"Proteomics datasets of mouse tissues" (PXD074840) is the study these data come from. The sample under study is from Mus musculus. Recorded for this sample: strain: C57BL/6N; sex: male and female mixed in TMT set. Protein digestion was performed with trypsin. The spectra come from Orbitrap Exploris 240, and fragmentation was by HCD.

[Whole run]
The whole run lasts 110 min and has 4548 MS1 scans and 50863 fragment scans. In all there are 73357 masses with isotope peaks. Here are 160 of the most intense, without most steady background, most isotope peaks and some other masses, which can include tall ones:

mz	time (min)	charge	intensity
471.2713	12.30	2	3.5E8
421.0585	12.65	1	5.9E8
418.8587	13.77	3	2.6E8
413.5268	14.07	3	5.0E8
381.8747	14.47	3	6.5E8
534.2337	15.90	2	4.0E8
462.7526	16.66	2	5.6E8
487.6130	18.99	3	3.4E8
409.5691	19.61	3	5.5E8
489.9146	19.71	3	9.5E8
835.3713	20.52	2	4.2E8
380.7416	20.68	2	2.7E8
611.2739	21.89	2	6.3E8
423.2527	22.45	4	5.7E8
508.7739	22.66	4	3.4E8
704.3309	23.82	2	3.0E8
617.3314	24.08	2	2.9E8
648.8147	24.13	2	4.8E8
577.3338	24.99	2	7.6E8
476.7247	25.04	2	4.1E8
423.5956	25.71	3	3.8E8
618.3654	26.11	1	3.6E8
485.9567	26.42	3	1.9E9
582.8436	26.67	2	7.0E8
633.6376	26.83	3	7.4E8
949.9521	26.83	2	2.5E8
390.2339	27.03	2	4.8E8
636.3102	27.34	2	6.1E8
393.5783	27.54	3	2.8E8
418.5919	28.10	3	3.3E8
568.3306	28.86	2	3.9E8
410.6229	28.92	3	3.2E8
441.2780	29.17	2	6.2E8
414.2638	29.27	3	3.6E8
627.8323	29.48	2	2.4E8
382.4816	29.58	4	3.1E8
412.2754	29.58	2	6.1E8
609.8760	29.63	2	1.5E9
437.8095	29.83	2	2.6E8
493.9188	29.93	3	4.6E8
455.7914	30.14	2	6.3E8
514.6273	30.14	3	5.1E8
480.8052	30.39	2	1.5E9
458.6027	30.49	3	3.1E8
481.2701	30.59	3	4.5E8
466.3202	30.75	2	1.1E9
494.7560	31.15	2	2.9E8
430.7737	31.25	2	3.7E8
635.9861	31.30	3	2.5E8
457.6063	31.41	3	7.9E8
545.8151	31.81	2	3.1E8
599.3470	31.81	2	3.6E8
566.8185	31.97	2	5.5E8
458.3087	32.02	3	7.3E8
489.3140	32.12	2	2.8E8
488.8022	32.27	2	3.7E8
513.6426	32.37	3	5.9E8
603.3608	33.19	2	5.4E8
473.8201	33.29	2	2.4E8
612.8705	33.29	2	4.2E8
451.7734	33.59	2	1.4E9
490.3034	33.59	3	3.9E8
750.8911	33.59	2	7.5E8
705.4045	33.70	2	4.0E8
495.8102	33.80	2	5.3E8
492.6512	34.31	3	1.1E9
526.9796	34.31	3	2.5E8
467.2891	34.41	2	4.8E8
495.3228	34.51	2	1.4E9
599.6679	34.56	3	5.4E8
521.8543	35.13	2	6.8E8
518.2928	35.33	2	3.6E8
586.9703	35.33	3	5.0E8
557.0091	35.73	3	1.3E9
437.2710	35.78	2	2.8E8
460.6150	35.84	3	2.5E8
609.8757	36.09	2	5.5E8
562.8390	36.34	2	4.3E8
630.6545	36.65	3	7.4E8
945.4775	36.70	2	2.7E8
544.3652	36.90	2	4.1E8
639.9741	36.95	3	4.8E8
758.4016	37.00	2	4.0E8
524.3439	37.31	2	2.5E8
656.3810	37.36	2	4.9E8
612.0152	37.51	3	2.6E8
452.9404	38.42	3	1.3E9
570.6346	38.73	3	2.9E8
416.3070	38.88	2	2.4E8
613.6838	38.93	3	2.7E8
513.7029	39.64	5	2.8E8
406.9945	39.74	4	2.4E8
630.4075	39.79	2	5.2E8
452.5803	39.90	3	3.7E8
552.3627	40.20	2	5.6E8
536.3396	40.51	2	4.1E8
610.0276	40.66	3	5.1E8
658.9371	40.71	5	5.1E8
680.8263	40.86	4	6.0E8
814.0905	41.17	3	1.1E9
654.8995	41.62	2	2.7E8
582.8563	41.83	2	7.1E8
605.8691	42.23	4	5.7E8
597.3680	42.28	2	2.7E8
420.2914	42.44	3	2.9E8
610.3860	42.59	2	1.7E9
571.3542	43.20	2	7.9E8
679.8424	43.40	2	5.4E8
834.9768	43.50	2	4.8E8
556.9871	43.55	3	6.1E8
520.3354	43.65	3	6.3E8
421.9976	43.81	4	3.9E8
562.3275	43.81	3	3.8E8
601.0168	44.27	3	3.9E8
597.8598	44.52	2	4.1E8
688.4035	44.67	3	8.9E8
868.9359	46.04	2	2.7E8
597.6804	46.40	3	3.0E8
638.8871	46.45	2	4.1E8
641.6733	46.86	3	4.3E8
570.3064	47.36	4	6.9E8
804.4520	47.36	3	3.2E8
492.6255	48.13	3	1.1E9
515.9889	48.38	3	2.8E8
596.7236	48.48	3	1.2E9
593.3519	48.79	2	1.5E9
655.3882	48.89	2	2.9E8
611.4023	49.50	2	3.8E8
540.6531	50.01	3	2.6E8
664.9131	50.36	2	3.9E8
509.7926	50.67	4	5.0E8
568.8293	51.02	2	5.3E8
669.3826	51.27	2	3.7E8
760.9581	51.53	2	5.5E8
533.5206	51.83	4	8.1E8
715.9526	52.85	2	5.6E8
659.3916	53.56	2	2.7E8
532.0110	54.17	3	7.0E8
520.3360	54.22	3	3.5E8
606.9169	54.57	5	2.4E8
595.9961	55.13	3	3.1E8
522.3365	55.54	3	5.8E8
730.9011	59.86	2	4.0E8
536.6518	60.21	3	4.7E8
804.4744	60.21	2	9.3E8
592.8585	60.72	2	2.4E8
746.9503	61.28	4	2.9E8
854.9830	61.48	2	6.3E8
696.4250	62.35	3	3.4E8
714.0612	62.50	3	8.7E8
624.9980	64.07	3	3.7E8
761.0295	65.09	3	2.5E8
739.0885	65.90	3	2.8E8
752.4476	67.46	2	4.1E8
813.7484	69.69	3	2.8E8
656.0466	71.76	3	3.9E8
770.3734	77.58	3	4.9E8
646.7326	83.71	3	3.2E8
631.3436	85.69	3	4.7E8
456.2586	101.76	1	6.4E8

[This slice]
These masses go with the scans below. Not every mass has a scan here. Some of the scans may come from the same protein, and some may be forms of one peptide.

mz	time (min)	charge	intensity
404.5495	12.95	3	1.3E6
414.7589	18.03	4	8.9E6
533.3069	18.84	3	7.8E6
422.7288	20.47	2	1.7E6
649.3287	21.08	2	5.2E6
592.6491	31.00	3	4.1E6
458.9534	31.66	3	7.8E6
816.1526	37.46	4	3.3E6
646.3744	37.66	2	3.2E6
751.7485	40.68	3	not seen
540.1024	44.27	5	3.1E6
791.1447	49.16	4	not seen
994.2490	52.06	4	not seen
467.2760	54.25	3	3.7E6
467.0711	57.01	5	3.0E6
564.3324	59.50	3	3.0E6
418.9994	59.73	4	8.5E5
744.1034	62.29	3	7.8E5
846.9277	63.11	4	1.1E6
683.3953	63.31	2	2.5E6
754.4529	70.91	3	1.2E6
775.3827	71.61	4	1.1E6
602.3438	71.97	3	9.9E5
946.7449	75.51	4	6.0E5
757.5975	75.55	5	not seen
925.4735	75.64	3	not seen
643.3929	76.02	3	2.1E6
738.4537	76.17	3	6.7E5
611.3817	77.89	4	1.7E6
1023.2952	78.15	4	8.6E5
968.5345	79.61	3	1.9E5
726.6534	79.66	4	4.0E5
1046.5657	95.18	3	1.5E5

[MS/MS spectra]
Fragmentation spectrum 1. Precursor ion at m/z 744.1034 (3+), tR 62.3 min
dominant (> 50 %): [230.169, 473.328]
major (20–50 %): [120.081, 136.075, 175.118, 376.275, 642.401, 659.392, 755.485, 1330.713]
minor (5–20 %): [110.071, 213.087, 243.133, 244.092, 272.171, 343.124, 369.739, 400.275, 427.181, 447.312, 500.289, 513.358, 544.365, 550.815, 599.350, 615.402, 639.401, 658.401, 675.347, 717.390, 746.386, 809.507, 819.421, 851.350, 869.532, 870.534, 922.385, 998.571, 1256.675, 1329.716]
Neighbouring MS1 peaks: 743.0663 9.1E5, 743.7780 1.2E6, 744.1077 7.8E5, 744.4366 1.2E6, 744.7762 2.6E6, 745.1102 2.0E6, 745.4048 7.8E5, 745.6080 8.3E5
Assignment: [TMT6plex]-GILEINETSSVLEAAPK[TMT6plex] at M+1
Confidence: strong
From: Interferon-activable protein 211 (Ifi211, P0DOV1) (or a close relative)
Peaks accounted for:
- 230.169: whole tag
- 376.275: y1
- 400.275: b2
- 473.328: y2
- 513.358: b3
- 544.365: y3
- 615.402: y4
- 642.401: b4
- 755.485: b5
- 869.532: b6
- 870.534: b6 13C
- 998.571: b7

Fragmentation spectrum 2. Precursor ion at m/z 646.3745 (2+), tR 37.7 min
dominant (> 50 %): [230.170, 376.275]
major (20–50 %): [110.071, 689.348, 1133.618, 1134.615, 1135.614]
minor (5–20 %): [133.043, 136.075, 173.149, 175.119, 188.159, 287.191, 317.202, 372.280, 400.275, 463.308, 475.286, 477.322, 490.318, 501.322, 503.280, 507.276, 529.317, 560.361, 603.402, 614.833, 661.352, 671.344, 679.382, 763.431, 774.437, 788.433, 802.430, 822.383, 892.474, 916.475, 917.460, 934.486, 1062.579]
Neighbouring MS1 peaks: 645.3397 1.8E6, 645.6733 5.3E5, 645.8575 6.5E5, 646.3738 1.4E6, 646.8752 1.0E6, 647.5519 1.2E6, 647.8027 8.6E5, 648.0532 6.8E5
Assignment: [TMT6plex]-GLEC[Carbamidomethyl]INK[TMT6plex]
Confidence: very strong
From: Interferon-activable protein 211 (Ifi211, P0DOV1) (or a close relative)
Peaks accounted for:
- 133.043: imm. C(cam)
- 230.170: whole tag
- 287.191: b1
- 372.280: a2
- 376.275: y1
- 400.275: b2
- 490.318: y2
- 501.322: a3
- 503.280: y6++
- 529.317: b3
- 603.402: y3
- 661.352: a4
- 671.344: b4-H2O
- 689.348: b4
- 763.431: y4
- 774.437: a5
- 802.430: b5
- 892.474: y5
- 916.475: b6

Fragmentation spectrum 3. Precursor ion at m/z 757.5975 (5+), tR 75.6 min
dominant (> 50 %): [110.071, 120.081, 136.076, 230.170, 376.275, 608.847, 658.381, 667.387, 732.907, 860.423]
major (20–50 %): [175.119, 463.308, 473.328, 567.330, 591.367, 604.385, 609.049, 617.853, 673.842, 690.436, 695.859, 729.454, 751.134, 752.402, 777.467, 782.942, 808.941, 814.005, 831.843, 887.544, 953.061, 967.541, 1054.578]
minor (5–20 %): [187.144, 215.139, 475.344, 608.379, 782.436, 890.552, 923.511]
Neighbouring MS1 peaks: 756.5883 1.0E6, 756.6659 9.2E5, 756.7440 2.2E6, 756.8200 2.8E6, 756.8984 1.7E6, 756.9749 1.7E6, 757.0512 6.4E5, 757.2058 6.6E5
Assignment: [TMT6plex]-GAVLHSEPLTVMVLTATDPFEYESPEHEVK[TMT6plex]
Confidence: strong
From: Interferon-activable protein 211 (Ifi211, P0DOV1) (or a close relative)
Peaks accounted for:
- 110.071: imm. H
- 120.081: imm. F
- 136.076: imm. Y
- 187.144: int. LT-CO
- 215.139: int. LT
- 230.170: whole tag
- 376.275: y1
- 475.344: y2
- 567.330: b9++
- 604.385: y3
- 608.847: b10-H2O++
- 617.853: b10++
- 658.381: b11-H2O++
- 667.387: b11++
- 673.842: y9++
- 732.907: b12++
- 782.436: b13++
- 782.942: b13++ 13C
- 860.423: y12++
- 923.511: b7
- 967.541: y6
- 1054.578: y7

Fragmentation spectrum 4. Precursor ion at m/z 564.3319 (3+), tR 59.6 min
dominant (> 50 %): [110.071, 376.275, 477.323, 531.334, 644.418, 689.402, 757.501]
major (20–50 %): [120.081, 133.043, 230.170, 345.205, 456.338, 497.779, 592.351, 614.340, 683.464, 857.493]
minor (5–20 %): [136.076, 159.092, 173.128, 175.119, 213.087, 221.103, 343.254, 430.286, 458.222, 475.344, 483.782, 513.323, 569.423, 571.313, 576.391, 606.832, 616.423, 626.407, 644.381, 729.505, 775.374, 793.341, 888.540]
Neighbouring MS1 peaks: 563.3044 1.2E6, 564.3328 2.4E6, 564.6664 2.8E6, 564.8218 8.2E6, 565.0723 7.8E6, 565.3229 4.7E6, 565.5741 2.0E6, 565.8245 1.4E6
Assignment: [TMT6plex]-SLTLLMNPDTK[TMT6plex]
Confidence: very strong
From: Ceruloplasmin (Cp, Q61147)
Peaks accounted for:
- 213.087: int. PD
- 230.170: whole tag
- 345.205: y4++
- 376.275: y1
- 430.286: b2
- 477.323: y2
- 513.323: b3-H2O
- 531.334: b3
- 592.351: y3
- 616.423: a4
- 626.407: b4-H2O
- 644.418: b4
- 689.402: y4
- 729.505: a5
- 757.501: b5
- 888.540: b6

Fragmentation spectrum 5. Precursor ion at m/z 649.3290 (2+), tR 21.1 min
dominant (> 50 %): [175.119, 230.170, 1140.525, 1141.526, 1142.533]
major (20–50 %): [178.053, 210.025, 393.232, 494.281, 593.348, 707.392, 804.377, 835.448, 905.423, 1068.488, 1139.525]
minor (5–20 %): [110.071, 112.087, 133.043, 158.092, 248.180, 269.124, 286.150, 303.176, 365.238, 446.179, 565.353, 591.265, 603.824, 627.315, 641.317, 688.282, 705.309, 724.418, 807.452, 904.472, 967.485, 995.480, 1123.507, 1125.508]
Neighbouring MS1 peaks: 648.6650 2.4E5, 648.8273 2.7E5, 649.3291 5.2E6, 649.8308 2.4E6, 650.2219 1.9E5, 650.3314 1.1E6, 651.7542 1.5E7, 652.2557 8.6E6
Assignment: [TMT6plex]-YTVNQC[Carbamidomethyl]QR
Confidence: very strong
From: Ceruloplasmin (Cp, Q61147)
Peaks accounted for:
- 112.087: imm. R-NH3
- 133.043: imm. C(cam)
- 158.092: y1-NH3
- 175.119: y1
- 230.170: whole tag
- 286.150: y2-NH3
- 303.176: y2
- 365.238: a1
- 393.232: b1
- 446.179: y3-NH3
- 494.281: b2
- 565.353: a3
- 591.265: y4
- 593.348: b3
- 688.282: y5-NH3
- 705.309: y5
- 707.392: b4
- 804.377: y6
- 807.452: a5
- 835.448: b5
- 905.423: y7
- 967.485: a6
- 995.480: b6

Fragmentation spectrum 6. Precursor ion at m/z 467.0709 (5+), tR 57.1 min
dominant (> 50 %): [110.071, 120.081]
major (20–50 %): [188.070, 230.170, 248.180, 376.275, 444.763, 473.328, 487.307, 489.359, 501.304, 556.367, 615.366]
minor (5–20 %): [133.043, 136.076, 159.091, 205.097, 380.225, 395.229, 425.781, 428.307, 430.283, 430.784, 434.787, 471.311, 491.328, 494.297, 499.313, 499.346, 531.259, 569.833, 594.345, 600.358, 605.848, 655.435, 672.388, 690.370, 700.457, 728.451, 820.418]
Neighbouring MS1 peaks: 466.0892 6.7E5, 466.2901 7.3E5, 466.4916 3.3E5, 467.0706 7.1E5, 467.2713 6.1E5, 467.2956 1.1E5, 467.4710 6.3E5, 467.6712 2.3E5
Assignment: [TMT6plex]-EGDK[TMT6plex]LHLFC[Carbamidomethyl]FHLK[TMT6plex]
Confidence: very strong
From: Interferon-activable protein 211 (Ifi211, P0DOV1) (or a close relative)
Peaks accounted for:
- 110.071: imm. H
- 120.081: imm. F
- 133.043: imm. C(cam)
- 230.170: whole tag
- 376.275: y1
- 380.225: b6+++
- 444.763: b4++
- 489.359: y2
- 501.304: b5++
- 531.259: b3
- 569.833: b6++

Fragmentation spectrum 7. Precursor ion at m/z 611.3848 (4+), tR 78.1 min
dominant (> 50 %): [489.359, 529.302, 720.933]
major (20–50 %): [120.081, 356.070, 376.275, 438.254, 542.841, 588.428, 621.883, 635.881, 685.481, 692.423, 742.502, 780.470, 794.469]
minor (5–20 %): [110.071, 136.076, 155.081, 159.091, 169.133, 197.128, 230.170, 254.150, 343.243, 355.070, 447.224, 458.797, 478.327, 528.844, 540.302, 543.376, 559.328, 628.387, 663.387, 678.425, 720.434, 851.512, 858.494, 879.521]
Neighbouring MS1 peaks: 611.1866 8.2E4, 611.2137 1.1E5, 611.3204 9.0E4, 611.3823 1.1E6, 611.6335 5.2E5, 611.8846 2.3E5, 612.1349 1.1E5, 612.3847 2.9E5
Assignment: [TMT6plex]-TIDK[TMT6plex]PAWLGFLGPVIK[TMT6plex]
Confidence: very strong
From: Ceruloplasmin (Cp, Q61147)
Peaks accounted for:
- 120.081: imm. F
- 155.081: int. GP
- 159.091: imm. W
- 169.133: int. PV-CO
- 197.128: int. PV
- 230.170: whole tag
- 254.150: int. GPV
- 343.243: y4++
- 376.275: y1
- 458.797: b4++
- 489.359: y2
- 542.841: b6++
- 559.328: b3
- 588.428: y3
- 635.881: b7++
- 685.481: y4
- 692.423: b8++
- 720.933: b9++
- 742.502: y5
- 794.469: b10++
- 879.521: b12++

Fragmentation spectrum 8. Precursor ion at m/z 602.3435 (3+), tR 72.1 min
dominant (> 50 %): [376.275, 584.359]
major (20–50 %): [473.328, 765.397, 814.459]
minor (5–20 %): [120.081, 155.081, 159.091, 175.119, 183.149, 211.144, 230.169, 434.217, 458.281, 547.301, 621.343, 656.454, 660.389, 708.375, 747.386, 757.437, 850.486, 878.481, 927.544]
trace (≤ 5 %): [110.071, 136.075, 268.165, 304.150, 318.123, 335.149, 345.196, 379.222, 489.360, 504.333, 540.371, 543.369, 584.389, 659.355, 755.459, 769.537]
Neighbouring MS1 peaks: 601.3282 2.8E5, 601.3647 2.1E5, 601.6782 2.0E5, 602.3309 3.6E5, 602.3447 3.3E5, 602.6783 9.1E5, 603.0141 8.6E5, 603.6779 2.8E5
Assignment: [TMT6plex]-DLYSGLIGPLIVC[Carbamidomethyl]R
Confidence: very strong
From: Ceruloplasmin (Cp, Q61147)
Peaks accounted for:
- 136.075: imm. Y
- 175.119: y1
- 230.169: whole tag
- 268.165: int. IGP
- 318.123: y2-NH3
- 335.149: y2
- 345.196: b1
- 379.222: y6++
- 434.217: y3
- 458.281: b2
- 547.301: y4
- 621.343: b3
- 660.389: y5
- 708.375: b4
- 747.386: b5-H2O
- 757.437: y6
- 765.397: b5
- 814.459: y7
- 850.486: a6
- 878.481: b6
- 927.544: y8

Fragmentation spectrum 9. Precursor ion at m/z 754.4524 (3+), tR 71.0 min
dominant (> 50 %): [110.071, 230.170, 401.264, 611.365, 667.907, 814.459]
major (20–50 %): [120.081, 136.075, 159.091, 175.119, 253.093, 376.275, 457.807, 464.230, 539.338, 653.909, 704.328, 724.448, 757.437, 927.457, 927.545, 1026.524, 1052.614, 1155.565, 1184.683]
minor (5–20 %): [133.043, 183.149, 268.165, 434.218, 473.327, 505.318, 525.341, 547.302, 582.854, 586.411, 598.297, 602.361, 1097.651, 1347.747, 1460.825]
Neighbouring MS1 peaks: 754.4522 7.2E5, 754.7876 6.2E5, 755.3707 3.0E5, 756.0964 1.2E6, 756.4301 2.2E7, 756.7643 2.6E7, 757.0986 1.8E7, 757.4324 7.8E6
Compared with scan 8, the neutral mass is about 456.33 Da heavier. Shared peaks include that scan's y1, y3, y4, y6, y7 and y8.
Assignment: [TMT6plex]-VK[TMT6plex]DLYSGLIGPLIVC[Carbamidomethyl]R
Confidence: very strong
From: Ceruloplasmin (Cp, Q61147)
Peaks accounted for:
- 133.043: imm. C(cam)
- 136.075: imm. Y
- 175.119: y1
- 230.170: whole tag
- 268.165: int. IGP
- 401.264: b3++
- 434.218: y3
- 457.807: b4++
- 539.338: b5++
- 547.302: y4
- 582.854: b6++
- 602.361: b7-H2O++
- 611.365: b7++
- 667.907: b8++
- 724.448: b9++
- 757.437: y6
- 814.459: y7
- 927.545: y8
- 1097.651: y10
- 1184.683: y11
- 1347.747: y12
- 1460.825: y13

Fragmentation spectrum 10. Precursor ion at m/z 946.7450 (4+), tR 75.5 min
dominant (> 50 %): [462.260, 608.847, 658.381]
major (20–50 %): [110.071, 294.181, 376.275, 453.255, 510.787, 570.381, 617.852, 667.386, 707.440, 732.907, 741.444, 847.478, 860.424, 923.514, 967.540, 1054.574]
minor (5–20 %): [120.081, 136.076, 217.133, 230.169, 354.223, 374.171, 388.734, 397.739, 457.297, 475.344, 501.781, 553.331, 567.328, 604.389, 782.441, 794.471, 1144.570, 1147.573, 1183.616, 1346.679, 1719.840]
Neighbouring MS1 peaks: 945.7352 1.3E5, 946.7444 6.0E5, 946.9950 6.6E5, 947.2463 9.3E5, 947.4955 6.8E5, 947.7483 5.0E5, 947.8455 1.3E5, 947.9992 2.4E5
Same neutral mass as scan 3, at another charge and at about the same time. Shared peaks include that scan's b12++, b13++, y1, y2, y3, y6, y7 and y12++.
Assignment: [TMT6plex]-GAVLHSEPLTVMVLTATDPFEYESPEHEVK[TMT6plex]
Confidence: very strong
From: Interferon-activable protein 211 (Ifi211, P0DOV1) (or a close relative)
Peaks accounted for:
- 110.071: imm. H
- 120.081: imm. F
- 136.076: imm. Y
- 230.169: whole tag
- 294.181: y3-NH3++
- 354.223: b5++
- 374.171: int. PFE
- 376.275: y1
- 388.734: b6-H2O++
- 397.739: b6++
- 453.255: b7-H2O++
- 457.297: b3
- 462.260: b7++
- 475.344: y2
- 501.781: b8-H2O++
- 510.787: b8++
- 567.328: b9++
- 570.381: b4
- 604.389: y3
- 608.847: b10-H2O++
- 617.852: b10++
- 658.381: b11-H2O++
- 667.386: b11++
- 707.440: b5
- 732.907: b12++
- 741.444: y4
- 782.441: b13++
- 794.471: b6
- 860.424: y12++
- 923.514: b7
- 967.540: y6
- 1054.574: y7
- 1183.616: y8
- 1346.679: y9
- 1719.840: y12

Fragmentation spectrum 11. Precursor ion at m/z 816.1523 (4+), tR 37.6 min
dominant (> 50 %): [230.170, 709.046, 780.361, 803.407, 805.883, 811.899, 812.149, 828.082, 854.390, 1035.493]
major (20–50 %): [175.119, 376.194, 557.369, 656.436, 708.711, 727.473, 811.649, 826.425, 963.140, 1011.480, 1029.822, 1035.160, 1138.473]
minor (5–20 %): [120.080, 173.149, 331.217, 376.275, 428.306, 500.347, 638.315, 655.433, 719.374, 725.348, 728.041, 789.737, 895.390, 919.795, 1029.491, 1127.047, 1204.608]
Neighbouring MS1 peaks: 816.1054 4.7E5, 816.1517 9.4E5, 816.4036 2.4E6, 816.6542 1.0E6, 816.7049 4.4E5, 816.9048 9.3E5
Assignment: [TMT6plex]-TFC[Carbamidomethyl]SEPEK[TMT6plex]VDK[TMT6plex]DNEDFQESNR
Confidence: very strong
From: Ceruloplasmin (Cp, Q61147)
Peaks accounted for:
- 120.080: imm. F
- 175.119: y1
- 230.170: whole tag
- 331.217: b1
- 376.194: y3
- 638.315: b3
- 708.711: b12+++
- 709.046: b12+++ 13C
- 719.374: b8++
- 725.348: b4
- 728.041: y14+++
- 780.361: y6
- 789.737: b14+++
- 803.407: y16+++
- 805.883: y11++
- 811.649: p-H2O++++
- 811.899: p-NH3++++
- 812.149: p-NH3++++ 13C
- 826.425: b10++
- 828.082: b15+++
- 854.390: b5
- 895.390: y7
- 919.795: b17+++
- 1029.822: b20+++
- 1138.473: y9
- 1204.608: y16++

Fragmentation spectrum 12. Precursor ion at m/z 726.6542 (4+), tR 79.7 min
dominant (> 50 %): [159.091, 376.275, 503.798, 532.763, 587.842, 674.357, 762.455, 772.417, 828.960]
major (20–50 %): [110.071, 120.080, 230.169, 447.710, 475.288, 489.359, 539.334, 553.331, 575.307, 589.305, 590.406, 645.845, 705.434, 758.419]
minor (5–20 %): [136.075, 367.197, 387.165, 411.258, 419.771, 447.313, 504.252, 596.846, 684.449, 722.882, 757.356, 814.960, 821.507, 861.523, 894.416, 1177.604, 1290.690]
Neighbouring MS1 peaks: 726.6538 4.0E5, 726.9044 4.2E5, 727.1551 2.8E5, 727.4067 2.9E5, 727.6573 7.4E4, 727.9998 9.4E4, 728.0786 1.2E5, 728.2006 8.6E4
Assignment: [TMT6plex]-GPDEEHLGILGPVIWAEVGDTIK[TMT6plex]
Confidence: very strong
From: Ceruloplasmin (Cp, Q61147)
Peaks accounted for:
- 110.071: imm. H
- 159.091: imm. W
- 230.169: whole tag
- 376.275: y1
- 387.165: int. WAE
- 447.710: b6++
- 489.359: y2
- 504.252: b7++
- 532.763: b8++
- 589.305: b9++
- 590.406: y3
- 645.845: b10++
- 674.357: b11++
- 705.434: y4
- 722.882: b12++
- 757.356: b5
- 762.455: y5
- 772.417: b13++
- 828.960: b14++
- 861.523: y6
- 894.416: b6
- 1177.604: b9
- 1290.690: b10

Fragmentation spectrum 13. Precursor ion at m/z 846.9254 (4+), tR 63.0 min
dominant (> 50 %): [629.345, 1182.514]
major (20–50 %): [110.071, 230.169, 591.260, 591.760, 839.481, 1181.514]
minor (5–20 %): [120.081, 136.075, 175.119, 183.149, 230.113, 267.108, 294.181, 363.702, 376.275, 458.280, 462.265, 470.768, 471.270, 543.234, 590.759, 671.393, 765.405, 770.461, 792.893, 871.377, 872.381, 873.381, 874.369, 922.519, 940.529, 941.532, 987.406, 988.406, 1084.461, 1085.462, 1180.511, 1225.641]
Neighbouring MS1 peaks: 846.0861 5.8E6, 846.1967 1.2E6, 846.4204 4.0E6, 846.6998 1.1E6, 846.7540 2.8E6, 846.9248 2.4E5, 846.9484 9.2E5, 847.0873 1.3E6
Assignment: [TMT6plex]-DLNLERDNQEQYTTIQIANMMEEK[TMT6plex]
Confidence: weak
From: Interferon-activable protein 211 (Ifi211, P0DOV1) (or a close relative), if the peptide is right
Peaks accounted for:
- 136.075: imm. Y
- 230.169: whole tag
- 376.275: y1
- 458.280: b2
- 765.405: y4
- 792.893: b11++
Further peaks fit a co-eluting peptide: [TMT6plex]-LDGNPLTQSSLPPDMYEC[Carbamidomethyl]LR (3+, m/z 845.75): y1 175.119, b4 629.345, b6 839.481, y6 871.377, b7 940.529, y9 1180.511

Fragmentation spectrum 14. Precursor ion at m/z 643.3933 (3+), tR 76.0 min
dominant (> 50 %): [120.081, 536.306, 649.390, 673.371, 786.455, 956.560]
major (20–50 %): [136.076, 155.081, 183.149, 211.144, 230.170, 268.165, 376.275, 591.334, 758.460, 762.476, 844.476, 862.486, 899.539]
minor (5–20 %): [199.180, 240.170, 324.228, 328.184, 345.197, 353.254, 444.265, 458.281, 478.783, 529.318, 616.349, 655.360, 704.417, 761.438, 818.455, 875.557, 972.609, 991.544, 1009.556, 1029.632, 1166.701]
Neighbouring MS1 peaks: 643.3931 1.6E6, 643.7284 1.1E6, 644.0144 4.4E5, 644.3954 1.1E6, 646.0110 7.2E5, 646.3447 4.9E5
Assignment: [TMT6plex]-DIASGLIGPLILC[Carbamidomethyl]K[TMT6plex]
Confidence: very strong
From: Ceruloplasmin (Cp, Q61147)
Peaks accounted for:
- 155.081: int. GP
- 183.149: int. PL-CO
- 211.144: int. PL
- 230.170: whole tag
- 268.165: int. IGP
- 324.228: int. PLI
- 345.197: b1
- 376.275: y1
- 458.281: b2
- 529.318: b3
- 536.306: y2
- 616.349: b4
- 649.390: y3
- 655.360: b5-H2O
- 673.371: b5
- 758.460: a6
- 762.476: y4
- 786.455: b6
- 875.557: y5
- 899.539: b7
- 956.560: b8
- 972.609: y6
- 1029.632: y7
- 1166.701: b10

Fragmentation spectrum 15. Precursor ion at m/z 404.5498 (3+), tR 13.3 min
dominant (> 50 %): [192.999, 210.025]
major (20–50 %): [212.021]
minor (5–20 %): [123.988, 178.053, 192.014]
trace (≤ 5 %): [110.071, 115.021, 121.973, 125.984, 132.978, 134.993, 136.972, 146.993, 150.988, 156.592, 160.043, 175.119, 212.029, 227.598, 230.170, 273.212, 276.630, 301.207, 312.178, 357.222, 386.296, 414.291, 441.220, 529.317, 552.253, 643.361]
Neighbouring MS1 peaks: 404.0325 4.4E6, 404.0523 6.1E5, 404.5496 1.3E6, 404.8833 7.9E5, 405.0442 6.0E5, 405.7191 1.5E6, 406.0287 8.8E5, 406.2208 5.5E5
Assignment: [TMT6plex]-AIDNQEHR
Confidence: strong
From: Protein LSM14 homolog A (Lsm14a, Q8K2F8)
Peaks accounted for:
- 110.071: imm. H
- 156.592: y2++
- 175.119: y1
- 230.170: whole tag
- 273.212: a1
- 276.630: y4-NH3++
- 301.207: b1
- 312.178: y2
- 386.296: a2
- 414.291: b2
- 441.220: y3
- 529.317: b3
- 552.253: y4-NH3
- 643.361: b4

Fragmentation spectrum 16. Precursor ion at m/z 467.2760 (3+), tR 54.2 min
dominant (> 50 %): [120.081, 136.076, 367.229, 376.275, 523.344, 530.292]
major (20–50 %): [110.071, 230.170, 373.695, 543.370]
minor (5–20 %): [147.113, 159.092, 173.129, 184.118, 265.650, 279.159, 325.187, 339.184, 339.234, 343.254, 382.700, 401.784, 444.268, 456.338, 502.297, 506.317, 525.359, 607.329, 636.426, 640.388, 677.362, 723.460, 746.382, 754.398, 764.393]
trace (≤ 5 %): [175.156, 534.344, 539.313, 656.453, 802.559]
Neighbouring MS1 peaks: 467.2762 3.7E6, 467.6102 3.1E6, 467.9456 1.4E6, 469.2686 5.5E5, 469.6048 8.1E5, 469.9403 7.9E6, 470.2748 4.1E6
Assignment: [TMT6plex]-HYFSLFK[TMT6plex]
Confidence: very strong
From: Interferon-activable protein 211 (Ifi211, P0DOV1) (or a close relative)
Peaks accounted for:
- 110.071: imm. H
- 120.081: imm. F
- 136.076: imm. Y
- 184.118: b1++
- 230.170: whole tag
- 265.650: b2++
- 339.184: b3++
- 339.234: a1
- 367.229: b1
- 373.695: b4-H2O++
- 376.275: y1
- 382.700: b4++
- 502.297: a2
- 506.317: y2-NH3
- 523.344: y2
- 530.292: b2
- 636.426: y3
- 677.362: b3
- 723.460: y4
- 746.382: b4-H2O
- 764.393: b4

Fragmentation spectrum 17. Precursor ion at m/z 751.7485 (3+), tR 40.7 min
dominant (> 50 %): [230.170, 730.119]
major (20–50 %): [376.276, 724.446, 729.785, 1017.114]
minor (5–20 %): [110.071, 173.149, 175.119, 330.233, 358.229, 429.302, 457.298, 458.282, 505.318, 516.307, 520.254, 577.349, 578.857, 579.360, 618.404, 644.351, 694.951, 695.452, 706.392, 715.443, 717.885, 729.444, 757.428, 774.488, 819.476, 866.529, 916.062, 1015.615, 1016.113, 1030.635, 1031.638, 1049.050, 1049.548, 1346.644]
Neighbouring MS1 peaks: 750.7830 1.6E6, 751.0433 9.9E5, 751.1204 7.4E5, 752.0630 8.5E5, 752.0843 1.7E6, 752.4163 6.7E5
Assignment: [TMT6plex]-VNK[TMT6plex]DNEEFLESNK[TMT6plex]
Confidence: strong
From: Ceruloplasmin (Cp, Q61147)
Peaks accounted for:
- 230.170: whole tag
- 376.276: y1
- 458.282: b4++
- 577.349: y3
- 644.351: b7++
- 706.392: y4
- 717.885: b8++
- 819.476: y5

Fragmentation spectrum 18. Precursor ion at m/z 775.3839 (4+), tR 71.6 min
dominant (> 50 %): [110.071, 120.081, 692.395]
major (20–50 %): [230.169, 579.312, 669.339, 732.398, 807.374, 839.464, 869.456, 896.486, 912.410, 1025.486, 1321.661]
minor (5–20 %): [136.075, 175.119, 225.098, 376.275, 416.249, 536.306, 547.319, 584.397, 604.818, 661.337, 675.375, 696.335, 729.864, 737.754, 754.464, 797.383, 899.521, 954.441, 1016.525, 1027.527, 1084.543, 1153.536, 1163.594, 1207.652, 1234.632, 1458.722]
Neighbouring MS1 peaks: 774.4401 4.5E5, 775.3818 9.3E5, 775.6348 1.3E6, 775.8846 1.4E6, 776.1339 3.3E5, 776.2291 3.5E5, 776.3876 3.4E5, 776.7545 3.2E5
Assignment: [TMT6plex]-WYLFGMGNEVDVHSAFFHGQALTSR
Confidence: very strong
From: Ceruloplasmin (Cp, Q61147)
Peaks accounted for:
- 110.071: imm. H
- 120.081: imm. F
- 136.075: imm. Y
- 175.119: y1
- 225.098: int. HS
- 230.169: whole tag
- 416.249: b1
- 547.319: y5
- 579.312: b2
- 661.337: y12++
- 675.375: y6
- 692.395: b3
- 729.864: y13++
- 732.398: y7
- 839.464: b4
- 869.456: y8
- 896.486: b5
- 1016.525: y9
- 1027.527: b6
- 1084.543: b7
- 1163.594: y10
- 1234.632: y11
- 1321.661: y12
- 1458.722: y13

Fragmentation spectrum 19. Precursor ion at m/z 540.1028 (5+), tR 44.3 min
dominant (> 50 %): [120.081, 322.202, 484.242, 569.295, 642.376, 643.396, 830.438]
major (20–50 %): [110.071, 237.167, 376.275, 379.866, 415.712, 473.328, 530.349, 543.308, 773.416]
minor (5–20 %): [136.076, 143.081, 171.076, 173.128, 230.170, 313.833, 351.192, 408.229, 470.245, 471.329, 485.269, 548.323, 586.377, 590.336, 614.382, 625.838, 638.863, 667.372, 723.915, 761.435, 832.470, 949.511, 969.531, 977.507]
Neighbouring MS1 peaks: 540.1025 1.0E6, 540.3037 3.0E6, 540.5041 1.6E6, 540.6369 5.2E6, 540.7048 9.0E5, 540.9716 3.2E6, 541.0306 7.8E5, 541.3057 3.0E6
Assignment: [TMT6plex]-RAEDEHLGILGPPIHANVGDK[TMT6plex]
Confidence: very strong
From: Ceruloplasmin (Cp, Q61147)
Peaks accounted for:
- 110.071: imm. H
- 230.170: whole tag
- 351.192: b4++
- 376.275: y1
- 379.866: b8+++
- 408.229: y6-NH3++
- 415.712: b5++
- 484.242: b6++
- 485.269: y7++
- 548.323: y3
- 569.295: b8++
- 590.336: y9++
- 625.838: b9++
- 638.863: y10++
- 667.372: y11++
- 723.915: y12++
- 761.435: y5
- 832.470: y6
- 969.531: y7

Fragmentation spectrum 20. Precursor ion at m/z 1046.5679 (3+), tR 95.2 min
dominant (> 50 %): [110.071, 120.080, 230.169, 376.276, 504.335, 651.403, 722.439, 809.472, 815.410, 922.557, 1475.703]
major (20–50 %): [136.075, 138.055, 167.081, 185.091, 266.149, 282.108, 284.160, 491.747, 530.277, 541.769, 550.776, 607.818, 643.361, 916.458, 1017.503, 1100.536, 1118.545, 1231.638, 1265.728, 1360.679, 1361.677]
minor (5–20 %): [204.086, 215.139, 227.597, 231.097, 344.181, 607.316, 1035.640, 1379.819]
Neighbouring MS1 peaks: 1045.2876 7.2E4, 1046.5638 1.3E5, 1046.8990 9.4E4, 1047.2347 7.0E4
Assignment: [TMT6plex]-GQDLGDTTTLEDPSVITEILSAFQK[TMT6plex] at M+1
Confidence: strong
From: Acetyl-coenzyme A synthetase 2-like, mitochondrial (Acss1, Q99NB1)
Peaks accounted for:
- 120.080: imm. F
- 167.081: int. PS-H2O
- 185.091: int. PS
- 215.139: int. TL
- 230.169: whole tag
- 231.097: int. TE
- 266.149: int. PSV-H2O
- 284.160: int. PSV
- 344.181: int. TLE
- 376.276: y1
- 504.335: y2
- 530.277: b3
- 643.361: b4
- 651.403: y3
- 722.439: y4
- 809.472: y5
- 815.410: b6
- 916.458: b7
- 922.557: y6
- 1017.503: b8
- 1035.640: y7
- 1100.536: b9-H2O
- 1118.545: b9
- 1231.638: b10
- 1265.728: y9
- 1360.679: b11
- 1361.677: b11 13C
- 1475.703: b12

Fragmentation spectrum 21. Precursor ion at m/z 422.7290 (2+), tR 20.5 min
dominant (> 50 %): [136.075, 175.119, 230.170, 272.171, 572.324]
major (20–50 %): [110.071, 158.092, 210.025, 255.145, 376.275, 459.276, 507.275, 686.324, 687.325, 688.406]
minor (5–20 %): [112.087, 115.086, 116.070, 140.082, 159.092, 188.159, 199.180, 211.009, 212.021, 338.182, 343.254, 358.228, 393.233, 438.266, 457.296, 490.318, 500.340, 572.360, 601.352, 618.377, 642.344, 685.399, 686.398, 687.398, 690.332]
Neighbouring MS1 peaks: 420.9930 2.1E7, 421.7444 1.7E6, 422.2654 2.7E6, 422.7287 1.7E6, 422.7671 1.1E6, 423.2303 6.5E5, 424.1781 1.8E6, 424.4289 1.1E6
Assignment: no reliable match

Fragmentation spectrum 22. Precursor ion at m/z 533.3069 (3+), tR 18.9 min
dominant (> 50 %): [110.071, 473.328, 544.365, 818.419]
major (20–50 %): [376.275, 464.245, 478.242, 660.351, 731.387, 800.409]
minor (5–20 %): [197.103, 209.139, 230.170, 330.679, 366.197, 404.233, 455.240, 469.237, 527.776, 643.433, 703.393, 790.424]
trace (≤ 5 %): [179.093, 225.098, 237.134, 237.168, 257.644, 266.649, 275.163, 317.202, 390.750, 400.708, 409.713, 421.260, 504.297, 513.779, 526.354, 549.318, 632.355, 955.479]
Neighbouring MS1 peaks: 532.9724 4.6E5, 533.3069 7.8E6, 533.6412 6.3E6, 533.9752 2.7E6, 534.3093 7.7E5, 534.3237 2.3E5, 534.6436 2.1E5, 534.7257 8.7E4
Assignment: [TMT6plex]-SSQQASHVAPK[TMT6plex]
Confidence: very strong
From: a variant or close relative of Ceruloplasmin (Cp, Q61147)
Peaks accounted for:
- 110.071: imm. H
- 197.103: int. SH-CO
- 209.139: int. HV-CO
- 225.098: int. SH
- 230.170: whole tag
- 237.134: int. HV
- 237.168: y2++
- 317.202: b1
- 376.275: y1
- 390.750: y5++
- 404.233: b2
- 469.237: b7-H2O++
- 473.328: y2
- 478.242: b7++
- 504.297: a3
- 526.354: y3-H2O
- 527.776: b8++
- 544.365: y3
- 632.355: y10-H2O++
- 643.433: y4
- 660.351: b4
- 703.393: a5
- 731.387: b5
- 790.424: a6
- 800.409: b6-H2O
- 818.419: b6
- 955.479: b7

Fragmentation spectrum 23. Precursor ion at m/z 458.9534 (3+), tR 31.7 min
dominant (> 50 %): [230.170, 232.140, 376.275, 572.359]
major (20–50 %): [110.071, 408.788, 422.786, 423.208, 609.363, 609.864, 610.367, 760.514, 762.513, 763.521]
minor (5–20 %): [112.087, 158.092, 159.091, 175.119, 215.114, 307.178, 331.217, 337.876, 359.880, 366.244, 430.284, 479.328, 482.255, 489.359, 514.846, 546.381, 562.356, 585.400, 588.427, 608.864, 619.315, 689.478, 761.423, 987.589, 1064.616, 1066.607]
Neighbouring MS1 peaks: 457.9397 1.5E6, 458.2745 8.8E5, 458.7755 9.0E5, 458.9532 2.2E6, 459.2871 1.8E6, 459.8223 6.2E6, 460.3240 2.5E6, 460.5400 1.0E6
Assignment: [TMT6plex]-K[TMT6plex]GSLLADGR
Confidence: very strong
From: Ceruloplasmin (Cp, Q61147)
Peaks accounted for:
- 112.087: imm. R-NH3
- 158.092: y1-NH3
- 175.119: y1
- 215.114: y2-NH3
- 230.170: whole tag
- 232.140: y2
- 366.244: b3++
- 422.786: b4++
- 479.328: b5++
- 514.846: b6++
- 572.359: b7++

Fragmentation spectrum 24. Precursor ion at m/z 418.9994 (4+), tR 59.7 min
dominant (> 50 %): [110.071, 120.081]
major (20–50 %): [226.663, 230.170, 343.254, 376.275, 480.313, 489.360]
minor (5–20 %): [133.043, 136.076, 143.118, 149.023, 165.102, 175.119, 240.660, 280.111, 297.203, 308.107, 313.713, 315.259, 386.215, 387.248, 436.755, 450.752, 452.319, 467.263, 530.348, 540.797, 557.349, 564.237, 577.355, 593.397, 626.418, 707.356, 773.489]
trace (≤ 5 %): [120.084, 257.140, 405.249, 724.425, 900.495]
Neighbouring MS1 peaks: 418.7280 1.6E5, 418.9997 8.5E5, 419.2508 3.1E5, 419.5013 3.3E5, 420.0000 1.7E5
Relative to scan 6, the neutral mass is about 658.35 Da lighter. The peaks in common include that scan's y1 and y2. Moved by the same mass, divided by the ion's charge: scan 6's b6++ to 240.660 (b2++ here).
Assignment: [TMT6plex]-LHLFC[Carbamidomethyl]FHLK[TMT6plex]
Confidence: very strong
From: Interferon-activable protein 211 (Ifi211, P0DOV1) (or a close relative)
Peaks accounted for:
- 110.071: imm. H
- 120.081: imm. F
- 133.043: imm. C(cam)
- 230.170: whole tag
- 240.660: b2++
- 280.111: int. FC[Carbamidomethyl]-CO
- 297.203: b3++
- 308.107: int. FC[Carbamidomethyl]
- 313.713: y3++
- 315.259: a1
- 343.254: b1
- 376.275: y1
- 387.248: y4++
- 450.752: b5++
- 452.319: a2
- 467.263: y5++
- 480.313: b2
- 489.360: y2
- 540.797: y6++
- 593.397: b3
- 626.418: y3
- 773.489: y4
- 900.495: b5

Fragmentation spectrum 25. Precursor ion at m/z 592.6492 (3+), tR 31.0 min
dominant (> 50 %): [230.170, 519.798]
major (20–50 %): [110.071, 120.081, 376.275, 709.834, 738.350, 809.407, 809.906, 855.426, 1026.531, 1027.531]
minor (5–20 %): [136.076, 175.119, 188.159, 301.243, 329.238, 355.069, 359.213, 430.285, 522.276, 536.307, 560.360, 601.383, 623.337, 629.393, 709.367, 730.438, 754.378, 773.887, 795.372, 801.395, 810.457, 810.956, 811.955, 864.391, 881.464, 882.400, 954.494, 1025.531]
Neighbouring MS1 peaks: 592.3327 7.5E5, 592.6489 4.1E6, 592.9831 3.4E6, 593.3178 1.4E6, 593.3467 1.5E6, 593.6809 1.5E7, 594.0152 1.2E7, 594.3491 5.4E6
Assignment: [TMT6plex]-EYTDGSFTNRK[TMT6plex]
Confidence: very strong
From: Ceruloplasmin (Cp, Q61147)
Peaks accounted for:
- 120.081: imm. F
- 136.076: imm. Y
- 230.170: whole tag
- 359.213: b1
- 376.275: y1
- 519.798: y7++
- 522.276: b2
- 629.393: y3-NH3
- 709.367: y10++
- 730.438: y4-NH3
- 738.350: b4
- 795.372: b5
- 864.391: b6-H2O
- 882.400: b6

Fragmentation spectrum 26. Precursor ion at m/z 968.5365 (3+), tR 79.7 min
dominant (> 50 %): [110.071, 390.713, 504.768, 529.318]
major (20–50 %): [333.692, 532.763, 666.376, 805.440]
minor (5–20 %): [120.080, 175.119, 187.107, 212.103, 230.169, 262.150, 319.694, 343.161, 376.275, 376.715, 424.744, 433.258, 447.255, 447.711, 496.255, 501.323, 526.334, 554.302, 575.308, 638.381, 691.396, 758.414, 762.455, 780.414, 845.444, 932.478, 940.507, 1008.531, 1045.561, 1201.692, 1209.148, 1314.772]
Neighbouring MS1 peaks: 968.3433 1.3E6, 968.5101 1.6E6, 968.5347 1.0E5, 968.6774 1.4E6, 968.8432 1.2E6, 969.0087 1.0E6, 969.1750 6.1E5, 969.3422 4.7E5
Same neutral mass as scan 12, in a different charge state and at about the same time. Shared peaks include that scan's b6++, b8++, y1 and y5.
Assignment: [TMT6plex]-GPDEEHLGILGPVIWAEVGDTIK[TMT6plex]
Confidence: weak
From: Ceruloplasmin (Cp, Q61147), if the peptide is right
Peaks accounted for:
- 110.071: imm. H
- 230.169: whole tag
- 376.275: y1
- 447.711: b6++
- 532.763: b8++
- 762.455: y5

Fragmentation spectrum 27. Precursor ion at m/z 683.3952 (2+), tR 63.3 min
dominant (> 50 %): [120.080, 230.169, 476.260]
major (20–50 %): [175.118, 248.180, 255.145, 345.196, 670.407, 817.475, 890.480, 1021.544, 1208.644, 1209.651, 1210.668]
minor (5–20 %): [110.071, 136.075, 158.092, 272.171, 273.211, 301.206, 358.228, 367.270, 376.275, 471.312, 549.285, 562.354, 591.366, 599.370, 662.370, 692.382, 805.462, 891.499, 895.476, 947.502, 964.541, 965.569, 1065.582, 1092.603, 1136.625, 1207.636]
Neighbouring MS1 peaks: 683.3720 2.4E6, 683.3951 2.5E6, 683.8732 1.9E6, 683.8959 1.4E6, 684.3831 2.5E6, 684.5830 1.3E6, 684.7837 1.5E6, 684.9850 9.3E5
Assignment: [TMT6plex]-AGLQAFFQVR
Confidence: very strong
From: Ceruloplasmin (Cp, Q61147)
Peaks accounted for:
- 120.080: imm. F
- 158.092: y1-NH3
- 175.118: y1
- 230.169: whole tag
- 273.211: a1
- 301.206: b1
- 358.228: b2
- 471.312: b3
- 599.370: b4
- 670.407: b5
- 817.475: b6
- 895.476: y7
- 964.541: b7
- 1065.582: y9
- 1092.603: b8

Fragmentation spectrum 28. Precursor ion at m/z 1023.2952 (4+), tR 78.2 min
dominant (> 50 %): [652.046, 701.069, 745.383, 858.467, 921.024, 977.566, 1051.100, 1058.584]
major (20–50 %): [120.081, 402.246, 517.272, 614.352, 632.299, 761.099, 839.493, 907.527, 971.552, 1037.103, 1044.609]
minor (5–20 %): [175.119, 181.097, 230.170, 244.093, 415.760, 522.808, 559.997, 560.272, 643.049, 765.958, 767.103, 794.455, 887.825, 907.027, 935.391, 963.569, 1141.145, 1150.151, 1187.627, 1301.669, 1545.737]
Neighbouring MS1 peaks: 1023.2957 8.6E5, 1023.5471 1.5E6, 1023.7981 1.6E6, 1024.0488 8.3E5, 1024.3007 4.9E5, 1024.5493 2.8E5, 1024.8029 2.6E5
Assignment: [TMT6plex]-QK[TMT6plex]DVDK[TMT6plex]EFYLFPTVFDENESLLLDDNIR
Confidence: very strong
From: Ceruloplasmin (Cp, Q61147)
Peaks accounted for:
- 120.081: imm. F
- 175.119: y1
- 230.170: whole tag
- 244.093: int. EN
- 402.246: y3
- 415.760: b3++
- 517.272: y4
- 522.808: b5++
- 559.997: b8+++
- 560.272: int. PTVFD
- 614.352: b9+++
- 632.299: y5
- 652.046: b10+++
- 701.069: b11+++
- 745.383: y6
- 765.958: b7++
- 767.103: b13+++
- 839.493: b8++
- 858.467: y7
- 921.024: b9++
- 971.552: y8
- 977.566: b10++
- 1044.609: b5
- 1051.100: b11++
- 1058.584: y9
- 1141.145: b13-H2O++
- 1150.151: b13++
- 1187.627: y10
- 1301.669: y11
- 1545.737: y13

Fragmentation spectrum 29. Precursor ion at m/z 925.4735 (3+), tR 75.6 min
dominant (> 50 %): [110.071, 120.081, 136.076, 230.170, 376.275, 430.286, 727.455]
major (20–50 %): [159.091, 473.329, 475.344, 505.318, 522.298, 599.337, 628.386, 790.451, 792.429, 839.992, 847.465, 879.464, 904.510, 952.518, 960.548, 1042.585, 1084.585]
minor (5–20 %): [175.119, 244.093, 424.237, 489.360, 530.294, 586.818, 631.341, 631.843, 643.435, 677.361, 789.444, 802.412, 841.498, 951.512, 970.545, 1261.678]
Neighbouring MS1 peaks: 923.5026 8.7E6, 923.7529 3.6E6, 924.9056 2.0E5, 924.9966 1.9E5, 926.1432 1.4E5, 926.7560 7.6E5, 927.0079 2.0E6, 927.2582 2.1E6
Assignment: [TMT6plex]-HYFIGITEAVWDYASGTEEK[TMT6plex]
Confidence: very strong
From: Ceruloplasmin (Cp, Q61147)
Peaks accounted for:
- 110.071: imm. H
- 120.081: imm. F
- 136.076: imm. Y
- 159.091: imm. W
- 230.170: whole tag
- 376.275: y1
- 424.237: b5++
- 505.318: y2
- 522.298: b7-H2O++
- 530.294: b2
- 586.818: b8-H2O++
- 631.341: b9++
- 631.843: b9++ 13C
- 677.361: b3
- 790.451: b4
- 792.429: y5
- 847.465: b5
- 879.464: y6
- 960.548: b6
- 1261.678: b9

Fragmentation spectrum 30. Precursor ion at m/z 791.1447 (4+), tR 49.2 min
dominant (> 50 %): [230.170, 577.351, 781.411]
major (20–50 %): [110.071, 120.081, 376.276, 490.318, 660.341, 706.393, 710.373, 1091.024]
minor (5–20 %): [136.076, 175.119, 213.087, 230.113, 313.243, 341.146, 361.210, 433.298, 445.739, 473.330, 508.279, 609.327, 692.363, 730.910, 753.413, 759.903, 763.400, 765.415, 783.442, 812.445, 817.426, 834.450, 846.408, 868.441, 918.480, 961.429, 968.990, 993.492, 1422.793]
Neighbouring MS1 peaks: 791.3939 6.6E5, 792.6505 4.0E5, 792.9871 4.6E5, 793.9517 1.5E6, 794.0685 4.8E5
Assignment: [TMT6plex]-MFTTAPDQVDK[TMT6plex]EDEDFQESNK[TMT6plex]
Confidence: very strong
From: Ceruloplasmin (Cp, Q61147)
Peaks accounted for:
- 120.081: imm. F
- 213.087: int. PD
- 230.170: whole tag
- 341.146: int. PDQ
- 361.210: b1
- 376.276: y1
- 490.318: y2
- 508.279: b2
- 577.351: y3
- 609.327: b3
- 692.363: b4-H2O
- 706.393: y4
- 710.373: b4
- 753.413: a5
- 763.400: b5-H2O
- 781.411: b5
- 817.426: y5-NH3
- 834.450: y5
- 968.990: b13++
- 993.492: b7
- 1091.024: b15++

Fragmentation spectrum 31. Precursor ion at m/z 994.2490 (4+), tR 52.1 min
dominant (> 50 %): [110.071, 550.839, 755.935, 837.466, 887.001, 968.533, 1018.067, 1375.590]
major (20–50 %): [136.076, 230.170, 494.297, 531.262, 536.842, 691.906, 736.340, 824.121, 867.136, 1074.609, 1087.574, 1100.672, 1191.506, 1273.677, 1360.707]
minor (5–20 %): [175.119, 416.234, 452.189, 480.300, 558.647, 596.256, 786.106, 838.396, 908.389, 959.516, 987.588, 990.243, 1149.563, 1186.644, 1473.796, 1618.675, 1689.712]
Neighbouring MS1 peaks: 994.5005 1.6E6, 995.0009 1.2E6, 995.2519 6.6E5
Assignment: [TMT6plex]-ADDK[TMT6plex]VLPGQQYVYVLHANEPSPGEGDSNC[Carbamidomethyl]VTR
Confidence: very strong
From: Ceruloplasmin (Cp, Q61147)
Peaks accounted for:
- 110.071: imm. H
- 136.076: imm. Y
- 175.119: y1
- 230.170: whole tag
- 416.234: b2
- 452.189: int. HANE
- 494.297: b5++
- 531.262: b3
- 550.839: b6++
- 596.256: y11++
- 691.906: b9++
- 736.340: y6
- 755.935: b10++
- 786.106: b17+++
- 824.121: b18+++
- 837.466: b11++
- 867.136: b19+++
- 887.001: b12++
- 908.389: y8
- 968.533: b13++
- 987.588: b5
- 1018.067: b14++
- 1074.609: b15++
- 1100.672: b6
- 1191.506: y11
- 1375.590: y13
- 1618.675: y15
- 1689.712: y16

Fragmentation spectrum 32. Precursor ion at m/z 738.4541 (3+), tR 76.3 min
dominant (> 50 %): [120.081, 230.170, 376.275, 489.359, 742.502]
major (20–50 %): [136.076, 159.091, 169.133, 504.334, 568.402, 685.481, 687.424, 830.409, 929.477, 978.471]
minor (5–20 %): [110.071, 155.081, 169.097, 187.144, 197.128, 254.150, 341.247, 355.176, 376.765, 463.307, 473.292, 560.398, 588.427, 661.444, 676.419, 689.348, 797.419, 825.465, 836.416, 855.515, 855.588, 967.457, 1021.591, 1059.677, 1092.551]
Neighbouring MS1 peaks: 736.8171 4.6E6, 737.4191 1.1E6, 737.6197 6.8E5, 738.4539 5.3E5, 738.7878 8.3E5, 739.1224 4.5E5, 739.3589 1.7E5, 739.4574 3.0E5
Compared with scan 7, this peptide measures about 229.17 Da lighter. The peaks in common include scan 7's y1, y2, y3, y4 and y5.
Assignment: TIDK[TMT6plex]PAWLGFLGPVIK[TMT6plex]
Confidence: very strong
From: Ceruloplasmin (Cp, Q61147)
Peaks accounted for:
- 120.081: imm. F
- 155.081: int. GP
- 159.091: imm. W
- 169.097: int. PA
- 187.144: a2
- 197.128: b2-H2O
- 230.170: whole tag
- 254.150: int. GPV
- 355.176: int. PAW
- 376.275: y1
- 473.292: int. DK[TMT6plex]
- 489.359: y2
- 588.427: y3
- 685.481: y4
- 687.424: b4
- 742.502: y5
- 855.515: b6
- 855.588: y6
- 1059.677: y8

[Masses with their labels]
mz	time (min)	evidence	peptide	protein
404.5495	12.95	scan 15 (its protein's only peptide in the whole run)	[TMT6plex]-AIDNQEHR	Lsm14a (rests on one peptide)
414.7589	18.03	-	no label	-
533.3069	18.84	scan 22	[TMT6plex]-SSQQASHVAPK[TMT6plex]	a variant or close relative of Cp
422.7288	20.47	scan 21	no label	-
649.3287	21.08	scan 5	[TMT6plex]-YTVNQC[Carbamidomethyl]QR	Cp
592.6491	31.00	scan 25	[TMT6plex]-EYTDGSFTNRK[TMT6plex]	Cp
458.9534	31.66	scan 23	[TMT6plex]-K[TMT6plex]GSLLADGR	Cp
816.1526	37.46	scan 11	[TMT6plex]-TFC[Carbamidomethyl]SEPEK[TMT6plex]VDK[TMT6plex]DNEDFQESNR	Cp
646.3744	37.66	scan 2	[TMT6plex]-GLEC[Carbamidomethyl]INK[TMT6plex]	Ifi211 (or a close relative)
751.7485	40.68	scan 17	[TMT6plex]-VNK[TMT6plex]DNEEFLESNK[TMT6plex]	Cp
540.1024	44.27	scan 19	[TMT6plex]-RAEDEHLGILGPPIHANVGDK[TMT6plex]	Cp
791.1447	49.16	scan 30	[TMT6plex]-MFTTAPDQVDK[TMT6plex]EDEDFQESNK[TMT6plex]	Cp
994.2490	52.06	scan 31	[TMT6plex]-ADDK[TMT6plex]VLPGQQYVYVLHANEPSPGEGDSNC[Carbamidomethyl]VTR	Cp
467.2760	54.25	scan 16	[TMT6plex]-HYFSLFK[TMT6plex]	Ifi211 (or a close relative)
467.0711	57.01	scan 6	[TMT6plex]-EGDK[TMT6plex]LHLFC[Carbamidomethyl]FHLK[TMT6plex]	Ifi211 (or a close relative)
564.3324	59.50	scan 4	[TMT6plex]-SLTLLMNPDTK[TMT6plex]	Cp
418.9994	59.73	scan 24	[TMT6plex]-LHLFC[Carbamidomethyl]FHLK[TMT6plex]	Ifi211 (or a close relative)
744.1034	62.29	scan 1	[TMT6plex]-GILEINETSSVLEAAPK[TMT6plex] at M+1	Ifi211 (or a close relative)
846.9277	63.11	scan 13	[TMT6plex]-DLNLERDNQEQYTTIQIANMMEEK[TMT6plex] (uncertain)	Ifi211 (or a close relative), if the peptide is right
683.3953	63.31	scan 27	[TMT6plex]-AGLQAFFQVR	Cp
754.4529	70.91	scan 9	[TMT6plex]-VK[TMT6plex]DLYSGLIGPLIVC[Carbamidomethyl]R	Cp
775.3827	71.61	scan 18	[TMT6plex]-WYLFGMGNEVDVHSAFFHGQALTSR	Cp
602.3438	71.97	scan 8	[TMT6plex]-DLYSGLIGPLIVC[Carbamidomethyl]R	Cp
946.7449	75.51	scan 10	[TMT6plex]-GAVLHSEPLTVMVLTATDPFEYESPEHEVK[TMT6plex]	Ifi211 (or a close relative)
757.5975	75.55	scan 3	[TMT6plex]-GAVLHSEPLTVMVLTATDPFEYESPEHEVK[TMT6plex]	Ifi211 (or a close relative)
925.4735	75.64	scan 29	[TMT6plex]-HYFIGITEAVWDYASGTEEK[TMT6plex]	Cp
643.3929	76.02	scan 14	[TMT6plex]-DIASGLIGPLILC[Carbamidomethyl]K[TMT6plex]	Cp
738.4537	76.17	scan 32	TIDK[TMT6plex]PAWLGFLGPVIK[TMT6plex]	Cp
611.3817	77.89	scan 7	[TMT6plex]-TIDK[TMT6plex]PAWLGFLGPVIK[TMT6plex]	Cp
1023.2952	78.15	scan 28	[TMT6plex]-QK[TMT6plex]DVDK[TMT6plex]EFYLFPTVFDENESLLLDDNIR	Cp
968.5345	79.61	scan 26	[TMT6plex]-GPDEEHLGILGPVIWAEVGDTIK[TMT6plex] (uncertain)	Cp, if the peptide is right
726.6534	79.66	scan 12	[TMT6plex]-GPDEEHLGILGPVIWAEVGDTIK[TMT6plex]	Cp
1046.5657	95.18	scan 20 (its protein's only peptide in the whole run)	[TMT6plex]-GQDLGDTTTLEDPSVITEILSAFQK[TMT6plex] at M+1	Acss1 (rests on one peptide)

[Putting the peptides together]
- Scans 1, 2, 3, 6, 10, 16 and 24: 6 peptides of Interferon-activable protein 211 (Ifi211, P0DOV1). These scans cover residues 13-26, 221-250, 293-309 and 382-394 of its 425 residues. Each could also come from a close relative. Scan 13 may belong here too.
- Scans 4, 5, 7, 8, 9, 11, 12, 14, 17, 18, 19, 22, 23, 25, 27, 28, 29, 30, 31 and 32: 19 peptides of Ceruloplasmin (Cp, Q61147) or of its close relatives. Scan 26 may belong here too.